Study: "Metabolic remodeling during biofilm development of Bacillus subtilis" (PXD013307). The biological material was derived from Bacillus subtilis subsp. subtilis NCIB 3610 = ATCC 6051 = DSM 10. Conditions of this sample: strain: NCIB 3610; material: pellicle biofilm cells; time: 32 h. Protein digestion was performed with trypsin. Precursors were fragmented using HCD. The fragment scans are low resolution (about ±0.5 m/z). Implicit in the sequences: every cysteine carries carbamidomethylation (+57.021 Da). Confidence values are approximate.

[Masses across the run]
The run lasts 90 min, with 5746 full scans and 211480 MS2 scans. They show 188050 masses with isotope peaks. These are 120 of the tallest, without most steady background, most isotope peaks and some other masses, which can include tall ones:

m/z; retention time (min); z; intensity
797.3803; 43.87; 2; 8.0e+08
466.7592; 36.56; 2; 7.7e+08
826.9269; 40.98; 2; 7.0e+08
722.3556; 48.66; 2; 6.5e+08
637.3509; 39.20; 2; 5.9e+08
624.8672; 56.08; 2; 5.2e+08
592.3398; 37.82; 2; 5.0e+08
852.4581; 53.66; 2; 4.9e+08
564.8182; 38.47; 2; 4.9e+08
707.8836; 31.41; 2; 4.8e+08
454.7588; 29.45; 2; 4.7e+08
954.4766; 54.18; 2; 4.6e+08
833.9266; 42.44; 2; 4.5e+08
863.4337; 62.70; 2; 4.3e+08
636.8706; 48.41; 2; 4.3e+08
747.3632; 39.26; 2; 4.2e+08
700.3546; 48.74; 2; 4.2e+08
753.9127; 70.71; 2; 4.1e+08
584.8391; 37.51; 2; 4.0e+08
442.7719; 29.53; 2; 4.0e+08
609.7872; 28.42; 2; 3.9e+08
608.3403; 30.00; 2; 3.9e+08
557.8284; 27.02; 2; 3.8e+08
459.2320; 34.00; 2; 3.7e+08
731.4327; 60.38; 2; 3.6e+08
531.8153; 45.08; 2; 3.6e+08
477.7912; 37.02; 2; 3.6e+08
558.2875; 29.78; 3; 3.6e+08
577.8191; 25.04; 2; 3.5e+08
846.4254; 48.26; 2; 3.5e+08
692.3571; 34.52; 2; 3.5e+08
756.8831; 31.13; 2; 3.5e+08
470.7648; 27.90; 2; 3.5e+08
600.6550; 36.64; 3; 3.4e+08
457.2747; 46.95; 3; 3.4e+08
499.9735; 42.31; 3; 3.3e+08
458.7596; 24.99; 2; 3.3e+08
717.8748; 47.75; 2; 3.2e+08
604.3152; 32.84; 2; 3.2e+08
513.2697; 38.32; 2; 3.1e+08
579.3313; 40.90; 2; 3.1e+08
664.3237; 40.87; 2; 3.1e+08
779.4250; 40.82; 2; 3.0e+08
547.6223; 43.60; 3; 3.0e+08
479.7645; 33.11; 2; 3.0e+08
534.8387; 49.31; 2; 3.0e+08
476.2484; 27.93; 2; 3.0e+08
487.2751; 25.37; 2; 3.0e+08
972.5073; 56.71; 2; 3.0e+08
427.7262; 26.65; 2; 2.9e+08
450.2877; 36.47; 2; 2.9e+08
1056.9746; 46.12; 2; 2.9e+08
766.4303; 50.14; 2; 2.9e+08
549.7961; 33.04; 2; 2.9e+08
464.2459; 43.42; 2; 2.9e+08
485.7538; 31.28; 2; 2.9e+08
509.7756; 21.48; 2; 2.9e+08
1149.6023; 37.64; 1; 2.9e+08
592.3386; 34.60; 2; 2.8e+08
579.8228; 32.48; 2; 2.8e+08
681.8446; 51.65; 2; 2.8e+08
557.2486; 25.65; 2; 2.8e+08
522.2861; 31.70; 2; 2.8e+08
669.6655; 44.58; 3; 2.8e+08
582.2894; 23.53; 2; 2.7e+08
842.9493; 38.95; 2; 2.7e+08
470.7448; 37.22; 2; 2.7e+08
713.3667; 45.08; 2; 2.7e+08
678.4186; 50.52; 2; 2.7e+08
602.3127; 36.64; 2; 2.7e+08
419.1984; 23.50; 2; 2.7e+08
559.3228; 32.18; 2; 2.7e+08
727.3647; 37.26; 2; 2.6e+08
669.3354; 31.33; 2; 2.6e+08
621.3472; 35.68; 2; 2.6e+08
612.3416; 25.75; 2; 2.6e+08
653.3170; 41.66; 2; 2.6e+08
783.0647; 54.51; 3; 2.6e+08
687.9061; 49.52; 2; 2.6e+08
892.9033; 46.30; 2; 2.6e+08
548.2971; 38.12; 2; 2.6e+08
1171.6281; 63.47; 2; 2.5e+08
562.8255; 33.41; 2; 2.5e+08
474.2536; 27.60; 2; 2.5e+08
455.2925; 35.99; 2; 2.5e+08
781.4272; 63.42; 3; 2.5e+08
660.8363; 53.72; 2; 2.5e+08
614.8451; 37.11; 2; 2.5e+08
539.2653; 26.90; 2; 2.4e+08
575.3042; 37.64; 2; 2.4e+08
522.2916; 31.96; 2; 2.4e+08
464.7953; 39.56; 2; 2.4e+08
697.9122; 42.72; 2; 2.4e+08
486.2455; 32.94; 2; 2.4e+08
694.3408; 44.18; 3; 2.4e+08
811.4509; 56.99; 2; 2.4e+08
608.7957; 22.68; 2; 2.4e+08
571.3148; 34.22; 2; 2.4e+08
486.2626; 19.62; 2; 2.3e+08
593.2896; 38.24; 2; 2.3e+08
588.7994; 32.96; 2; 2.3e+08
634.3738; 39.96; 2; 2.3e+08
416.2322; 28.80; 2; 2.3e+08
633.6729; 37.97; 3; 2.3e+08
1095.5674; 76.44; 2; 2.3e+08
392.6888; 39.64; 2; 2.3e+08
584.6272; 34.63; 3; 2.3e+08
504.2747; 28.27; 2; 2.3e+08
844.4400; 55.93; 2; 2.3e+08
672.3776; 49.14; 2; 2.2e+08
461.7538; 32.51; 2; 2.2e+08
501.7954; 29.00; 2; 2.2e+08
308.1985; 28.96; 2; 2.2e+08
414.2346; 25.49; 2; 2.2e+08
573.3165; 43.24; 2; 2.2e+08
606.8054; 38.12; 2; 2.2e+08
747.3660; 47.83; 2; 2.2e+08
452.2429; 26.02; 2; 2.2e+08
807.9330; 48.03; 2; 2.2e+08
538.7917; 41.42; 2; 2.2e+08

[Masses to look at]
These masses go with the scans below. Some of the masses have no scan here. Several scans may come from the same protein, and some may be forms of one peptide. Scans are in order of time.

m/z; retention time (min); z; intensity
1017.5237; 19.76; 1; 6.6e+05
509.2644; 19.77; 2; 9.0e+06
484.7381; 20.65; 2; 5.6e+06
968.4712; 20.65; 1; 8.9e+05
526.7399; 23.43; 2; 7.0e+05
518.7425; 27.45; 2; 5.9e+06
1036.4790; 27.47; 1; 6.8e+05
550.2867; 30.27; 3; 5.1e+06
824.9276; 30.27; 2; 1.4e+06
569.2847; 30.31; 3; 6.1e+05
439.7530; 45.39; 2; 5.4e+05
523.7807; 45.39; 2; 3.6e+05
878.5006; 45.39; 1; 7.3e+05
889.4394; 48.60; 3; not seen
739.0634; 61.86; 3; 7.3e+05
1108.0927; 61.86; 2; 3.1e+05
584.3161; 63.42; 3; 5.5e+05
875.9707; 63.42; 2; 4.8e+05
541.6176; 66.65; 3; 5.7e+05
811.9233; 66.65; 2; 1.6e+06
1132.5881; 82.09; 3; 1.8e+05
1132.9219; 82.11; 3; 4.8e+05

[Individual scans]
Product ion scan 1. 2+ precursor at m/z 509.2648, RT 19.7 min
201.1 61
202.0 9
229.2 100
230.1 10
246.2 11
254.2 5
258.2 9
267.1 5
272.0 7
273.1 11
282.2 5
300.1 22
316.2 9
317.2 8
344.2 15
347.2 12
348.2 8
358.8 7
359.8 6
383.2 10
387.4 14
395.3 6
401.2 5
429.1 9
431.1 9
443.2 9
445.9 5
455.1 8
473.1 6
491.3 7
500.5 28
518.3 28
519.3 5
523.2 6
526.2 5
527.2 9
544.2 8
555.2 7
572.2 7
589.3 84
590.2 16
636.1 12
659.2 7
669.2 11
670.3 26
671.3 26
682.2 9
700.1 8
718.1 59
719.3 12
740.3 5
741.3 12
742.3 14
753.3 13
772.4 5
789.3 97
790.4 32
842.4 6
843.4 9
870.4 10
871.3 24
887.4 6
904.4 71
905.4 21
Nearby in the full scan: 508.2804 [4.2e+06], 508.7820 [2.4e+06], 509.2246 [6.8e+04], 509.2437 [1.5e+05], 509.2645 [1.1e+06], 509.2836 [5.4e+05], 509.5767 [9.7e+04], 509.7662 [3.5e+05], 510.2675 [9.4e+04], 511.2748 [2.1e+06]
Sequence: LDAEASNAVK
ID confidence: 99%
From: N-acetyl-S-(2-succino)cysteine monooxygenase (scmK, P54950)
Fragment ions: {"201.1": "a2", "229.2": "b2", "246.2": "y2", "272.0": "a3", "282.2": "b3-H2O", "300.1": "b3", "317.2": "y3", "395.3": "y8 2+", "401.2": "a4", "429.1": "b4", "431.1": "y4", "518.3": "y5", "519.3": "y5 13C", "572.2": "y6-NH3", "589.3": "y6", "590.2": "y6 13C", "789.3": "y8", "790.4": "y8 13C", "843.4": "a9", "871.3": "b9", "887.4": "y9-NH3", "904.4": "y9", "905.4": "y9 13C"}

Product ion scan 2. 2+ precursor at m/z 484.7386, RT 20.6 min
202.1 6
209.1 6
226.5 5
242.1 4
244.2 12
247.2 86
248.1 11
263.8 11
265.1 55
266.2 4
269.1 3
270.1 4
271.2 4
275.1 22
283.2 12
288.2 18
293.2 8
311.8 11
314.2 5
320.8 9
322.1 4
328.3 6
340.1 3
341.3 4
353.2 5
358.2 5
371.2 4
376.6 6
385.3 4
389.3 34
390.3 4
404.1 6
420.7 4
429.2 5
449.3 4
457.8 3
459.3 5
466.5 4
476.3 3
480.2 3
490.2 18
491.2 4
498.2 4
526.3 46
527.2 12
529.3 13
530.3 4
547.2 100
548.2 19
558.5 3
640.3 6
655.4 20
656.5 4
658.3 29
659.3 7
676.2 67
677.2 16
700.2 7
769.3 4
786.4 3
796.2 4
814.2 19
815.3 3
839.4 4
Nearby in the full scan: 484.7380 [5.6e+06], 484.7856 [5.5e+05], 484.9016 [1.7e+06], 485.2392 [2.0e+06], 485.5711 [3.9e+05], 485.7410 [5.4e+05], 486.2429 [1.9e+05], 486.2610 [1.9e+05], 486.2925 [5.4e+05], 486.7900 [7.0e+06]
Sequence: EYEGTTLR
ID confidence: 99%
From: N-acetyl-S-(2-succino)cysteine monooxygenase (scmK, P54950)
Fragment ions: {"265.1": "a2", "270.1": "y2-H2O", "275.1": "b2-H2O", "288.2": "y2", "293.2": "b2", "371.2": "y3-H2O", "389.3": "y3", "390.3": "y3 13C", "404.1": "b3-H2O", "490.2": "y4", "491.2": "y4 13C", "529.3": "y5-H2O", "547.2": "y5", "548.2": "y5 13C", "658.3": "y6-H2O", "676.2": "y6", "677.2": "y6 13C", "839.4": "y7"}

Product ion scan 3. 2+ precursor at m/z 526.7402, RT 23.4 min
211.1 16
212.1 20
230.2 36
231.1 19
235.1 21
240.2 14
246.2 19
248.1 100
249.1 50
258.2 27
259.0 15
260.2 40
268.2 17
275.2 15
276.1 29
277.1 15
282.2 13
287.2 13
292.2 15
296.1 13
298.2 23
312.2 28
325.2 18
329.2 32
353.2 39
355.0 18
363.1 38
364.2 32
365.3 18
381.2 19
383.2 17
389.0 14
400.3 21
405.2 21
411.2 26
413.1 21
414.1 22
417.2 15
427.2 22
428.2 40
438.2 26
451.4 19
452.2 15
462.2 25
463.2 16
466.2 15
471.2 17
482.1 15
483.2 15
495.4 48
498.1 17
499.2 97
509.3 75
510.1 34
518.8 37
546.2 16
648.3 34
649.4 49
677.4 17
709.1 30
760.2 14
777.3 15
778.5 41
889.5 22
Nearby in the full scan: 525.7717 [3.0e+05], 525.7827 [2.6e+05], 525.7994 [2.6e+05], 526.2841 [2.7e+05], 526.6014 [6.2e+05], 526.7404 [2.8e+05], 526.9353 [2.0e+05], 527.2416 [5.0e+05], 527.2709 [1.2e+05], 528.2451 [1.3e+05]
Sequence: M[Oxidation]QEWVDTK
ID confidence: 99%
From: N-acetyl-S-(2-succino)cysteine monooxygenase (scmK, P54950)
Fragment ions: {"248.1": "y2", "276.1": "b2", "363.1": "y3", "405.2": "b3", "462.2": "y4", "648.3": "y5", "777.3": "y6 or a6"}

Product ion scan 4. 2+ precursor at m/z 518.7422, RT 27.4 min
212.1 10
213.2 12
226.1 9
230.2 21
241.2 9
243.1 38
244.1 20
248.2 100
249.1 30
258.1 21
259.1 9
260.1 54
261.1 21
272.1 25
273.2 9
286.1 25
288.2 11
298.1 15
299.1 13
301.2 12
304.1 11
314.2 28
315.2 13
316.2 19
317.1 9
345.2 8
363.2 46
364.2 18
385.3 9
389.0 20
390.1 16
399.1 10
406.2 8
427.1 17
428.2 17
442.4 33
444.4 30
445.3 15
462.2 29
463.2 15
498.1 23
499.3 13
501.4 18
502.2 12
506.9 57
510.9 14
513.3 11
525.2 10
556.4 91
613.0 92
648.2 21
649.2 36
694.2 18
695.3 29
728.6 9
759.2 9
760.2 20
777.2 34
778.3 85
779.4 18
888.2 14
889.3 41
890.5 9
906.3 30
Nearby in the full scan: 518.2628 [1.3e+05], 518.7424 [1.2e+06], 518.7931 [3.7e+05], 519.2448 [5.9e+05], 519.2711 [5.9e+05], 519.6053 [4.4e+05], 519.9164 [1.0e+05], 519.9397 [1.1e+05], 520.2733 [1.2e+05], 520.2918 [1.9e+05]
Compared with scan 3, the neutral mass is about 16.00 Da lighter. The peaks in common include that scan's y2, y3, y4 and y5. Moved by the same mass: scan 3's b2 to 260.1, b3 to 389.0.
Sequence: MQEWVDTK
ID confidence: 99%
From: N-acetyl-S-(2-succino)cysteine monooxygenase (scmK, P54950)
Fragment ions: {"243.1": "b2-NH3", "248.2": "y2", "260.1": "b2", "363.2": "y3", "389.0": "b3", "462.2": "y4", "648.2": "y5", "777.2": "y6"}

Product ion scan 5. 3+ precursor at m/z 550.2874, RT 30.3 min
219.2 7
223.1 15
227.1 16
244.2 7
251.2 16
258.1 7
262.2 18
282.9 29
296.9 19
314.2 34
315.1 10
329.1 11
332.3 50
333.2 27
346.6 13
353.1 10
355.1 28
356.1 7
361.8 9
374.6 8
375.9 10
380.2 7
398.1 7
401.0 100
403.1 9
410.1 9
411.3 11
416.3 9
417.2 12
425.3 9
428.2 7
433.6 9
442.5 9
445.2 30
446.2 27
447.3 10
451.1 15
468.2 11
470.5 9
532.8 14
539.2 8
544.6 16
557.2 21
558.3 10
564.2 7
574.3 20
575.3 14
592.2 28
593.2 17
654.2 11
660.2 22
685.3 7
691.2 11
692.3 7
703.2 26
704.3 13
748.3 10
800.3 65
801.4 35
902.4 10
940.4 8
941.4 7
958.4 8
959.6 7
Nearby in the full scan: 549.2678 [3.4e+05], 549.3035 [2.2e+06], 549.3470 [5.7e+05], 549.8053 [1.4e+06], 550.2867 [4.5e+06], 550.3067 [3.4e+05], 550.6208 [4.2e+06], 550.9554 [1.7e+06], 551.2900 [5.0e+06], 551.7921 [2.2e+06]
Sequence: GHHIFVGTPEQLADK
ID confidence: 99%
From: N-acetyl-S-(2-succino)cysteine monooxygenase (scmK, P54950)
Fragment ions: {"223.1": "b4 2+", "262.2": "y2", "296.9": "b5 2+", "314.2": "b3-H2O", "332.3": "b3", "374.6": "b7 2+", "401.0": "y7 2+", "416.3": "b8-H2O 2+", "417.2": "a4", "425.3": "b8 2+", "428.2": "y4-H2O", "445.2": "b4", "446.2": "y4", "447.3": "y4 13C", "564.2": "a5", "574.3": "y5", "592.2": "b5", "703.2": "y6", "704.3": "y6 13C", "748.3": "b7", "800.3": "y7", "801.4": "y7 13C", "958.4": "y9"}

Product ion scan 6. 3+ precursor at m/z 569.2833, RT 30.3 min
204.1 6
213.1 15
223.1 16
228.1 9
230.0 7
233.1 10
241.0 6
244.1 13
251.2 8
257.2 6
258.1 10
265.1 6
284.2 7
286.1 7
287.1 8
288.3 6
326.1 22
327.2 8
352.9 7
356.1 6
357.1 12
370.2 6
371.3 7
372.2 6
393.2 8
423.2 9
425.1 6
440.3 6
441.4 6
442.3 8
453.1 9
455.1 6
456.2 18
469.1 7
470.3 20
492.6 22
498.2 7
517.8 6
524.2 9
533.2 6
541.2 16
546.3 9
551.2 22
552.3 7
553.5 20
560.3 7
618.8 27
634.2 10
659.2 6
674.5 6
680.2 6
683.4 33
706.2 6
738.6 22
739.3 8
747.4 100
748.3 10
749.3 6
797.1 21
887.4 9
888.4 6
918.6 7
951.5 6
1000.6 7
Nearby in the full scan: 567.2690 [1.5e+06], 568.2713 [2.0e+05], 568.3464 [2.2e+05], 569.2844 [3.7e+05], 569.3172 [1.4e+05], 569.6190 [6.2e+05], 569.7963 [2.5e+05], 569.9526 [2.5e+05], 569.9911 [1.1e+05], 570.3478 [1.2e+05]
Sequence: LVQEMAERDNMTIR
ID confidence: 99%
From: N-acetyl-S-(2-succino)cysteine monooxygenase (scmK, P54950)
Fragment ions: {"213.1": "b2", "453.1": "y7 2+ or b4-NH3", "456.2": "y11 3+", "470.3": "b4", "517.8": "y8 2+", "553.5": "y9 2+", "618.8": "y10 2+", "634.2": "y5", "659.2": "b11 2+", "683.4": "y11 2+", "747.4": "y12 2+", "797.1": "y13 2+"}

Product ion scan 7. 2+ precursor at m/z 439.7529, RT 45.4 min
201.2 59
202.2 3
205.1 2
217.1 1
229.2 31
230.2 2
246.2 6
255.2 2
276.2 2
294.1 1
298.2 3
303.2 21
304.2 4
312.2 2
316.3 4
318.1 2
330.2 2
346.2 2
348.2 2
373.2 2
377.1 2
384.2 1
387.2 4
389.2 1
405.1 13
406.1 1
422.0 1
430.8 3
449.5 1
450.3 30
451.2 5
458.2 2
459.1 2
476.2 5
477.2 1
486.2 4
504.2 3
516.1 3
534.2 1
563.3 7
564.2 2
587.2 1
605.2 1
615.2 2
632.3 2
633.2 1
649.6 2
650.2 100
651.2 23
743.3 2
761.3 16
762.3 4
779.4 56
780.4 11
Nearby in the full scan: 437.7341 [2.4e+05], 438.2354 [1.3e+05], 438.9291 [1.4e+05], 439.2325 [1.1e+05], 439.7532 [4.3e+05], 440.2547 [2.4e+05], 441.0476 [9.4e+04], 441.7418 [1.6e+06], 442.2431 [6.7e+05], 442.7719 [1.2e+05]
Sequence: VESIFGVK
ID confidence: 99%
From: Large ribosomal subunit protein uL23 (rplW, P42924)
Fragment ions: {"201.2": "a2", "229.2": "b2", "246.2": "y2", "298.2": "b3-H2O", "303.2": "y3", "316.3": "b3", "430.8": "precursor-H2O 2+", "450.3": "y4", "451.2": "y4 13C", "563.3": "y5", "564.2": "y5 13C", "615.2": "b6-H2O", "650.2": "y6", "651.2": "y6 13C", "779.4": "y7", "780.4": "y7 13C"}

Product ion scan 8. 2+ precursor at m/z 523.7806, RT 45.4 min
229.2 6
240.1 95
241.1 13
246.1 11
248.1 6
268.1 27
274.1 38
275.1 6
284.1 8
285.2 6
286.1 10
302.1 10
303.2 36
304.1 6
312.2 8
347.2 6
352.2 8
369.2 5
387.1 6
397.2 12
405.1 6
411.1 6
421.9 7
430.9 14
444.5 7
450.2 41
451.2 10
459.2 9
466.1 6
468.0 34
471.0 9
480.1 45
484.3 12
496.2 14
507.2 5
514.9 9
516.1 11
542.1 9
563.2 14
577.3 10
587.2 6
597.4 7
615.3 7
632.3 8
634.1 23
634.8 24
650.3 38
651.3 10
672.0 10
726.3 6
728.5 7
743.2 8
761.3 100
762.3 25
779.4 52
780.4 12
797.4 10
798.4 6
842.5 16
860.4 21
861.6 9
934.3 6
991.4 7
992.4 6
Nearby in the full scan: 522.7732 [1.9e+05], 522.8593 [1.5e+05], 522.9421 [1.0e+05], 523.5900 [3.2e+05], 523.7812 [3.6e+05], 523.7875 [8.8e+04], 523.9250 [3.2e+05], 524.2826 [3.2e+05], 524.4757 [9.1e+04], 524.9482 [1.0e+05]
Relative to scan 7, this peptide measures about 168.06 Da heavier. The two peak together, so the shorter may have broken off the longer in the ion source. The peaks in common include scan 7's y2, y3, y4, y5 and y6. Shifted by that mass: scan 7's b2 to 397.2 (b4 here), b3 to 484.3 (b5 here).
Sequence: DAVE[Dehydrated]SIFGVK
ID confidence: 70%
Other possibilities: D[Dehydrated]AVESIFGVK 10%
Localization is not certain.
From: Large ribosomal subunit protein uL23 (rplW, P42924), if the peptide is right
Fragment ions (top candidate): {"229.2": "y2-NH3", "246.1": "y2", "268.1": "b3-H2O", "286.1": "b3", "303.2": "y3", "369.2": "a4", "397.2": "b4", "430.9": "y8 2+", "450.2": "y4", "451.2": "y4 13C", "484.3": "b5", "514.9": "precursor-H2O 2+", "563.2": "y5", "597.4": "b6", "632.3": "y6-H2O", "650.3": "y6", "651.3": "y6 13C", "726.3": "b7-H2O", "743.2": "y7-H2O", "761.3": "y7", "762.3": "y7 13C", "860.4": "y8", "861.6": "y8 13C"}

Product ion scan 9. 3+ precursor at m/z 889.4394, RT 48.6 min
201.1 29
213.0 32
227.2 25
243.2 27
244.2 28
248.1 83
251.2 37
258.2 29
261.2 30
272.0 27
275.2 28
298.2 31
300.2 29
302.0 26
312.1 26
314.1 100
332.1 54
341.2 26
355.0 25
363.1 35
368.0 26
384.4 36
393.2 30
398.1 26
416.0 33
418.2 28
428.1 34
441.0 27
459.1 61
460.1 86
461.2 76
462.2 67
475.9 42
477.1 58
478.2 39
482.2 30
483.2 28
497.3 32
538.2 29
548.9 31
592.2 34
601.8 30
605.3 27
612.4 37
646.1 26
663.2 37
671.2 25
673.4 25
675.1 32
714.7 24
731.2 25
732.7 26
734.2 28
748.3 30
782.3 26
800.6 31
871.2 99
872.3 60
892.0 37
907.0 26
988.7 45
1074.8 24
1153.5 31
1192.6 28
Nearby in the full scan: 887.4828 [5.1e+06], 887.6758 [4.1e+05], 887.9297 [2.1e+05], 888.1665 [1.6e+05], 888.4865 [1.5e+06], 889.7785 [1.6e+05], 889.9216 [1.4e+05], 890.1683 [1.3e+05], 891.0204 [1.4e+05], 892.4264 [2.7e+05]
Compared with scan 5, this peptide measures about 1017.46 Da heavier. Shared peaks include scan 5's b3, b5 and b7.
Sequence: GHHIFVGTPEQLADKMQEWVDTK
ID confidence: 90%
From: N-acetyl-S-(2-succino)cysteine monooxygenase (scmK, P54950)
Fragment ions: {"248.1": "y2", "314.1": "b3-H2O", "332.1": "b3", "363.1": "y3", "462.2": "y4", "538.2": "b10 2+", "592.2": "b5", "673.4": "b6-H2O", "732.7": "y12 2+", "748.3": "b7", "988.7": "y17 2+"}

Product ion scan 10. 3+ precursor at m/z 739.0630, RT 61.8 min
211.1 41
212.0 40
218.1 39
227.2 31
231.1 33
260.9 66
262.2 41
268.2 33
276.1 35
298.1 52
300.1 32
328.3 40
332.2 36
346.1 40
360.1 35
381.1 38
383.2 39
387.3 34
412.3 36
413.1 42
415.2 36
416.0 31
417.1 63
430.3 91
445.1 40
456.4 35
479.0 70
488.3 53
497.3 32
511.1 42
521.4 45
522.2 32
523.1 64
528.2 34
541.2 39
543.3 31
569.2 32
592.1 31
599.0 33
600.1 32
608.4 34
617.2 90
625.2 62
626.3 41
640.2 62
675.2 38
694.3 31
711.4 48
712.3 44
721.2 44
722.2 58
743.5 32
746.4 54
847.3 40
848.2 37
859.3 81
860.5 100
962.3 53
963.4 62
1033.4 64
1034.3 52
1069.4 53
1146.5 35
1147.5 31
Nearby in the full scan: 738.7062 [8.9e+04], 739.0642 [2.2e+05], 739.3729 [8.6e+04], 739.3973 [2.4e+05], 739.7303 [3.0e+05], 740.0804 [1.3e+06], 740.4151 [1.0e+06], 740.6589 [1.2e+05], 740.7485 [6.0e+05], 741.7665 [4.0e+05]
Sequence: IAIM[Oxidation]PGIFPIIADTEEAAQAK
ID confidence: 99%
From: N-acetyl-S-(2-succino)cysteine monooxygenase (scmK, P54950)
Fragment ions: {"218.1": "y2", "298.1": "b3", "346.1": "y3", "417.1": "y4", "445.1": "b4", "488.3": "y5", "617.2": "y6", "746.4": "y7", "847.3": "y8", "859.3": "b8", "962.3": "y9", "1033.4": "y10", "1034.3": "y10 13C", "1069.4": "b10", "1146.5": "y11", "1147.5": "y11 13C"}

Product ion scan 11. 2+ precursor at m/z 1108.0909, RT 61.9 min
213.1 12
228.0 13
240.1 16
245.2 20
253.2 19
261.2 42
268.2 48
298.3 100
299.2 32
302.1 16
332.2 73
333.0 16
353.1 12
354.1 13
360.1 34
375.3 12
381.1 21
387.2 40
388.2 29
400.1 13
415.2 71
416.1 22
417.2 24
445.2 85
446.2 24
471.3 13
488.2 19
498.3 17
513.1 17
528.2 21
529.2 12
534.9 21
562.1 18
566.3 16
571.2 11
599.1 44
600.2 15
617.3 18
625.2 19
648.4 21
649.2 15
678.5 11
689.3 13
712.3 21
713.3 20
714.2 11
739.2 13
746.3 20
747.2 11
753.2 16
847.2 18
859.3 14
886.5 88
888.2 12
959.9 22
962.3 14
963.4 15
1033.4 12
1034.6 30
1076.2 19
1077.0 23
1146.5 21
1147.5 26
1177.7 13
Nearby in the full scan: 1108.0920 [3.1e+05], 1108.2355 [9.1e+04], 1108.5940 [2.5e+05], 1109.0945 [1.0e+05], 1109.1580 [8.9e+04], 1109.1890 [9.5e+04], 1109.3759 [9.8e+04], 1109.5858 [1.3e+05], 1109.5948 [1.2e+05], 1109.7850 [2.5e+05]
The same neutral mass as scan 10, in a different charge state and at about the same time. Shared peaks include that scan's y4, y5, y6, y7, y8, y9, y10 and y11.
Sequence: IAIM[Oxidation]PGIFPIIADTEEAAQAK
ID confidence: 99%
From: N-acetyl-S-(2-succino)cysteine monooxygenase (scmK, P54950)
Fragment ions: {"298.3": "b3", "400.1": "y4-NH3", "417.2": "y4", "445.2": "b4", "446.2": "b4 13C", "488.2": "y5", "599.1": "b6", "600.2": "b6 13C", "617.3": "y6", "712.3": "b7", "746.3": "y7", "747.2": "y7 13C", "847.2": "y8", "962.3": "y9", "1033.4": "y10", "1146.5": "y11"}

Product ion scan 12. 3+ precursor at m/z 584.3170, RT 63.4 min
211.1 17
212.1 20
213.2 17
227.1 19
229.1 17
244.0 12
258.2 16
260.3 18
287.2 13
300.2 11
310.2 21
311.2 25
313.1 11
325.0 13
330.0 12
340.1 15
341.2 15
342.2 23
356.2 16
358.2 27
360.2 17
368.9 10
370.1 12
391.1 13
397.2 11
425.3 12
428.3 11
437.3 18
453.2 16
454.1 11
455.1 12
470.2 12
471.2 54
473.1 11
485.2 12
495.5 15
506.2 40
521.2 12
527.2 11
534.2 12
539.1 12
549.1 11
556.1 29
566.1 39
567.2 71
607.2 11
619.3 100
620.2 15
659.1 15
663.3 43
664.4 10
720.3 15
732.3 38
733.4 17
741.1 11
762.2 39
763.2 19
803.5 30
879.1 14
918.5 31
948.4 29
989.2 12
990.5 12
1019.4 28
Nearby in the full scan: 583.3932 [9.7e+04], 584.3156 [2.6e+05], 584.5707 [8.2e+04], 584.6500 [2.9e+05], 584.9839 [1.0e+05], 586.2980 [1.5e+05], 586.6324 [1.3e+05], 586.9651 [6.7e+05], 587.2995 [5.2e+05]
Sequence: KIYEEVADALLDMIK
ID confidence: 99%
From: GntR-type transcriptional regulator (lutR, A0A060A016)
Fragment ions: {"260.3": "y2", "391.1": "y3", "495.5": "y9 2+", "506.2": "y4", "534.2": "b4", "567.2": "b10 2+", "619.3": "y5", "620.2": "y5 13C", "663.3": "b5", "664.4": "b5 13C", "732.3": "y6", "733.4": "y6 13C", "762.2": "b6", "763.2": "b6 13C", "803.5": "y7", "918.5": "y8", "948.4": "b8", "1019.4": "b9"}

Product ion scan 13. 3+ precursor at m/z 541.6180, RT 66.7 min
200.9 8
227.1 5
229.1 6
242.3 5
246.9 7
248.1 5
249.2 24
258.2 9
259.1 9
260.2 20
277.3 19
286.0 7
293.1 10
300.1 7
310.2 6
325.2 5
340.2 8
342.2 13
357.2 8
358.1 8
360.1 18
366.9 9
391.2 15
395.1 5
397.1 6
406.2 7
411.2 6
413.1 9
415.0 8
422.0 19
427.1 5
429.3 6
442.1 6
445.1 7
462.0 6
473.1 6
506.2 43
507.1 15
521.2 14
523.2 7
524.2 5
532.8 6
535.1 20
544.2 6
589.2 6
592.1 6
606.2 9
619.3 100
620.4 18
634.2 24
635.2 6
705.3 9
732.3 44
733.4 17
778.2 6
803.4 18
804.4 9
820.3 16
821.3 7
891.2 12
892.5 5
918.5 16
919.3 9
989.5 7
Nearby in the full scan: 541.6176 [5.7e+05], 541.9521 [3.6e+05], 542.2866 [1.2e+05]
Against scan 12, the neutral mass is about 128.10 Da lighter. Shared peaks include scan 12's y2, y3, y4, y5, y6, y7 and y8. Shifted by that mass: scan 12's b4 to 406.2 (b3 here), b5 to 535.1 (b4 here), b6 to 634.2 (b5 here), b8 to 820.3 (b7 here), b9 to 891.2 (b8 here).
Sequence: IYEEVADALLDMIK
ID confidence: 99%
From: GntR-type transcriptional regulator (lutR, A0A060A016)
Fragment ions: {"260.2": "y2", "310.2": "y5 2+", "366.9": "y6 2+", "391.2": "y3", "406.2": "b3", "506.2": "y4", "507.1": "y4 13C", "535.1": "b4", "619.3": "y5", "620.4": "y5 13C", "634.2": "b5", "635.2": "b5 13C", "705.3": "b6", "732.3": "y6", "733.4": "y6 13C", "803.4": "y7", "804.4": "y7 13C", "820.3": "b7", "821.3": "b7 13C", "891.2": "b8", "918.5": "y8", "919.3": "y8 13C", "989.5": "y9"}

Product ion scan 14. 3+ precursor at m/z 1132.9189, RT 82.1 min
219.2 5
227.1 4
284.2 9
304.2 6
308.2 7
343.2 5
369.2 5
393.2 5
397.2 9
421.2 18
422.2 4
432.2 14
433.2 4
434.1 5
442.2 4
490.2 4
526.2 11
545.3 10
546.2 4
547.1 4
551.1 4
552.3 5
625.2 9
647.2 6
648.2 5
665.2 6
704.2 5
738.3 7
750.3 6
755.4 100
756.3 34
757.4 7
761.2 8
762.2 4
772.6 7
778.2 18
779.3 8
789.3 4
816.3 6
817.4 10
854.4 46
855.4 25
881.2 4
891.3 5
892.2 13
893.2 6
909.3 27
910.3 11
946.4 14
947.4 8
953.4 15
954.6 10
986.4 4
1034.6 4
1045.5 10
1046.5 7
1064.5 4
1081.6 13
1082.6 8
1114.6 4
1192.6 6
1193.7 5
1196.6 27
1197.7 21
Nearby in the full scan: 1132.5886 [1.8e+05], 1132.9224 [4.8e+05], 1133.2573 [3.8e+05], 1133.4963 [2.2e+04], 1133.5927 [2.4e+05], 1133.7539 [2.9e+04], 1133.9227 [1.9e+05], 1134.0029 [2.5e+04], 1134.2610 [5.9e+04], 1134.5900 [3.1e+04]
Sequence: ACDGFNIMPPLLPEGIEVFVDQ[Deamidated]VVPILQER
ID confidence: 55%
Other possibilities: ACDGFNIMPPLLPEGIEVFVDQVVPILQER isolated at M+1 35%
From: N-acetyl-S-(2-succino)cysteine monooxygenase (scmK, P54950)
Fragment ions (top candidate): {"304.2": "y2", "432.2": "y3", "433.2": "y3 13C", "545.3": "y4", "546.2": "y4 13C", "551.1": "b5", "647.2": "b6-H2O", "665.2": "b6", "750.3": "a7", "755.4": "y6", "756.3": "y6 13C", "778.2": "b7", "779.3": "b7 13C", "854.4": "y7", "855.4": "y7 13C", "891.3": "b8-H2O", "909.3": "b8", "910.3": "b8 13C", "953.4": "y8", "954.6": "y8 13C", "1034.6": "y18 2+", "1064.5": "y9-H2O", "1196.6": "y21 2+"}

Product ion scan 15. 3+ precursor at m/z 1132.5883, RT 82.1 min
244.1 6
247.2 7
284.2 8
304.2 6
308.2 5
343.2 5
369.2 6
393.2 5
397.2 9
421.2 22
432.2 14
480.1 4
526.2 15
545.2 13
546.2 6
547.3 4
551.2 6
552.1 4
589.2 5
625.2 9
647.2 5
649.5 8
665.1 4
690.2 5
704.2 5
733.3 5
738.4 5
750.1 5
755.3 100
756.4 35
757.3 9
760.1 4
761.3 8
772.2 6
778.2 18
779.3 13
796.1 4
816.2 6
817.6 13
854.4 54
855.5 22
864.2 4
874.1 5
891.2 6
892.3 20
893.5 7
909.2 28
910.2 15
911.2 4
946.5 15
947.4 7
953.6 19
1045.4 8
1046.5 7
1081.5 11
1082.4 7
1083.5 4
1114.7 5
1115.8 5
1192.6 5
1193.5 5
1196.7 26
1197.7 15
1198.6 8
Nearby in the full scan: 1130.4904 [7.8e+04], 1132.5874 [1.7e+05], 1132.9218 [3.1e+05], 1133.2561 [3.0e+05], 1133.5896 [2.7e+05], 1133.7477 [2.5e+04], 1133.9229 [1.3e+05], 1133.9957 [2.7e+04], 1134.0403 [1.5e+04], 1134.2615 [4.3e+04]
Sequence: ACDGFNIMPPLLPEGIEVFVDQVVPILQER
ID confidence: 90%
From: N-acetyl-S-(2-succino)cysteine monooxygenase (scmK, P54950)
Fragment ions: {"432.2": "y3", "545.2": "y4", "546.2": "y4 13C", "665.1": "b6", "738.4": "y6-NH3", "755.3": "y6", "756.4": "y6 13C", "760.1": "b7-H2O", "778.2": "b7", "854.4": "y7", "855.5": "y7 13C", "891.2": "b8-H2O", "892.3": "y15 2+ or b8-NH3", "909.2": "b8", "910.2": "b8 13C", "953.6": "y8", "1081.5": "y9", "1082.4": "y9 13C", "1196.7": "y10", "1197.7": "y10 13C"}

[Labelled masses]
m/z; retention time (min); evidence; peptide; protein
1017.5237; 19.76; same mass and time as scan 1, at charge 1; LDAEASNAVK; scmK
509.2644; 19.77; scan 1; LDAEASNAVK; scmK
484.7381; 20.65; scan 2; EYEGTTLR; scmK
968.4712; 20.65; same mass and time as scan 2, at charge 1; EYEGTTLR; scmK
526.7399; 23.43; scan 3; M[Oxidation]QEWVDTK; scmK
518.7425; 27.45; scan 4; MQEWVDTK; scmK
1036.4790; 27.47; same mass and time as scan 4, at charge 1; MQEWVDTK; scmK
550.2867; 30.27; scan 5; GHHIFVGTPEQLADK; scmK
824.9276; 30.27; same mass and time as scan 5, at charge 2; GHHIFVGTPEQLADK; scmK
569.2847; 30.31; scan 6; LVQEMAERDNMTIR; scmK
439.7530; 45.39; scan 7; VESIFGVK; rplW
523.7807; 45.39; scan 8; DAVE[Dehydrated]SIFGVK (uncertain); rplW, if the peptide is right
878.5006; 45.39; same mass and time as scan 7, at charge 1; VESIFGVK; rplW
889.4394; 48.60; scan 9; GHHIFVGTPEQLADKMQEWVDTK; scmK
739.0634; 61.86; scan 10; IAIM[Oxidation]PGIFPIIADTEEAAQAK; scmK
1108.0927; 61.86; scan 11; IAIM[Oxidation]PGIFPIIADTEEAAQAK; scmK
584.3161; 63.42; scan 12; KIYEEVADALLDMIK; lutR
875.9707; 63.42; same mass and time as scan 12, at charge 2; KIYEEVADALLDMIK; lutR
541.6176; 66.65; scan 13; IYEEVADALLDMIK; lutR
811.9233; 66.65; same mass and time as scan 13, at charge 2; IYEEVADALLDMIK; lutR
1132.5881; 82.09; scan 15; ACDGFNIMPPLLPEGIEVFVDQVVPILQER; scmK
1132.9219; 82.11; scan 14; ACDGFNIMPPLLPEGIEVFVDQ[Deamidated]VVPILQER (modification uncertain); scmK

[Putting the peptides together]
- Scans 1, 2, 3, 4, 5, 6, 9, 10, 11, 14 and 15: 8 peptides of N-acetyl-S-(2-succino)cysteine monooxygenase (scmK, P54950). These scans cover residues 266-286, 324-333, 338-351, 362-414 and 420-427 of its 441 residues.
- Scans 12 and 13: 2 peptides of GntR-type transcriptional regulator (lutR, A0A060A016). These scans cover residues 10-24 of its 240 residues.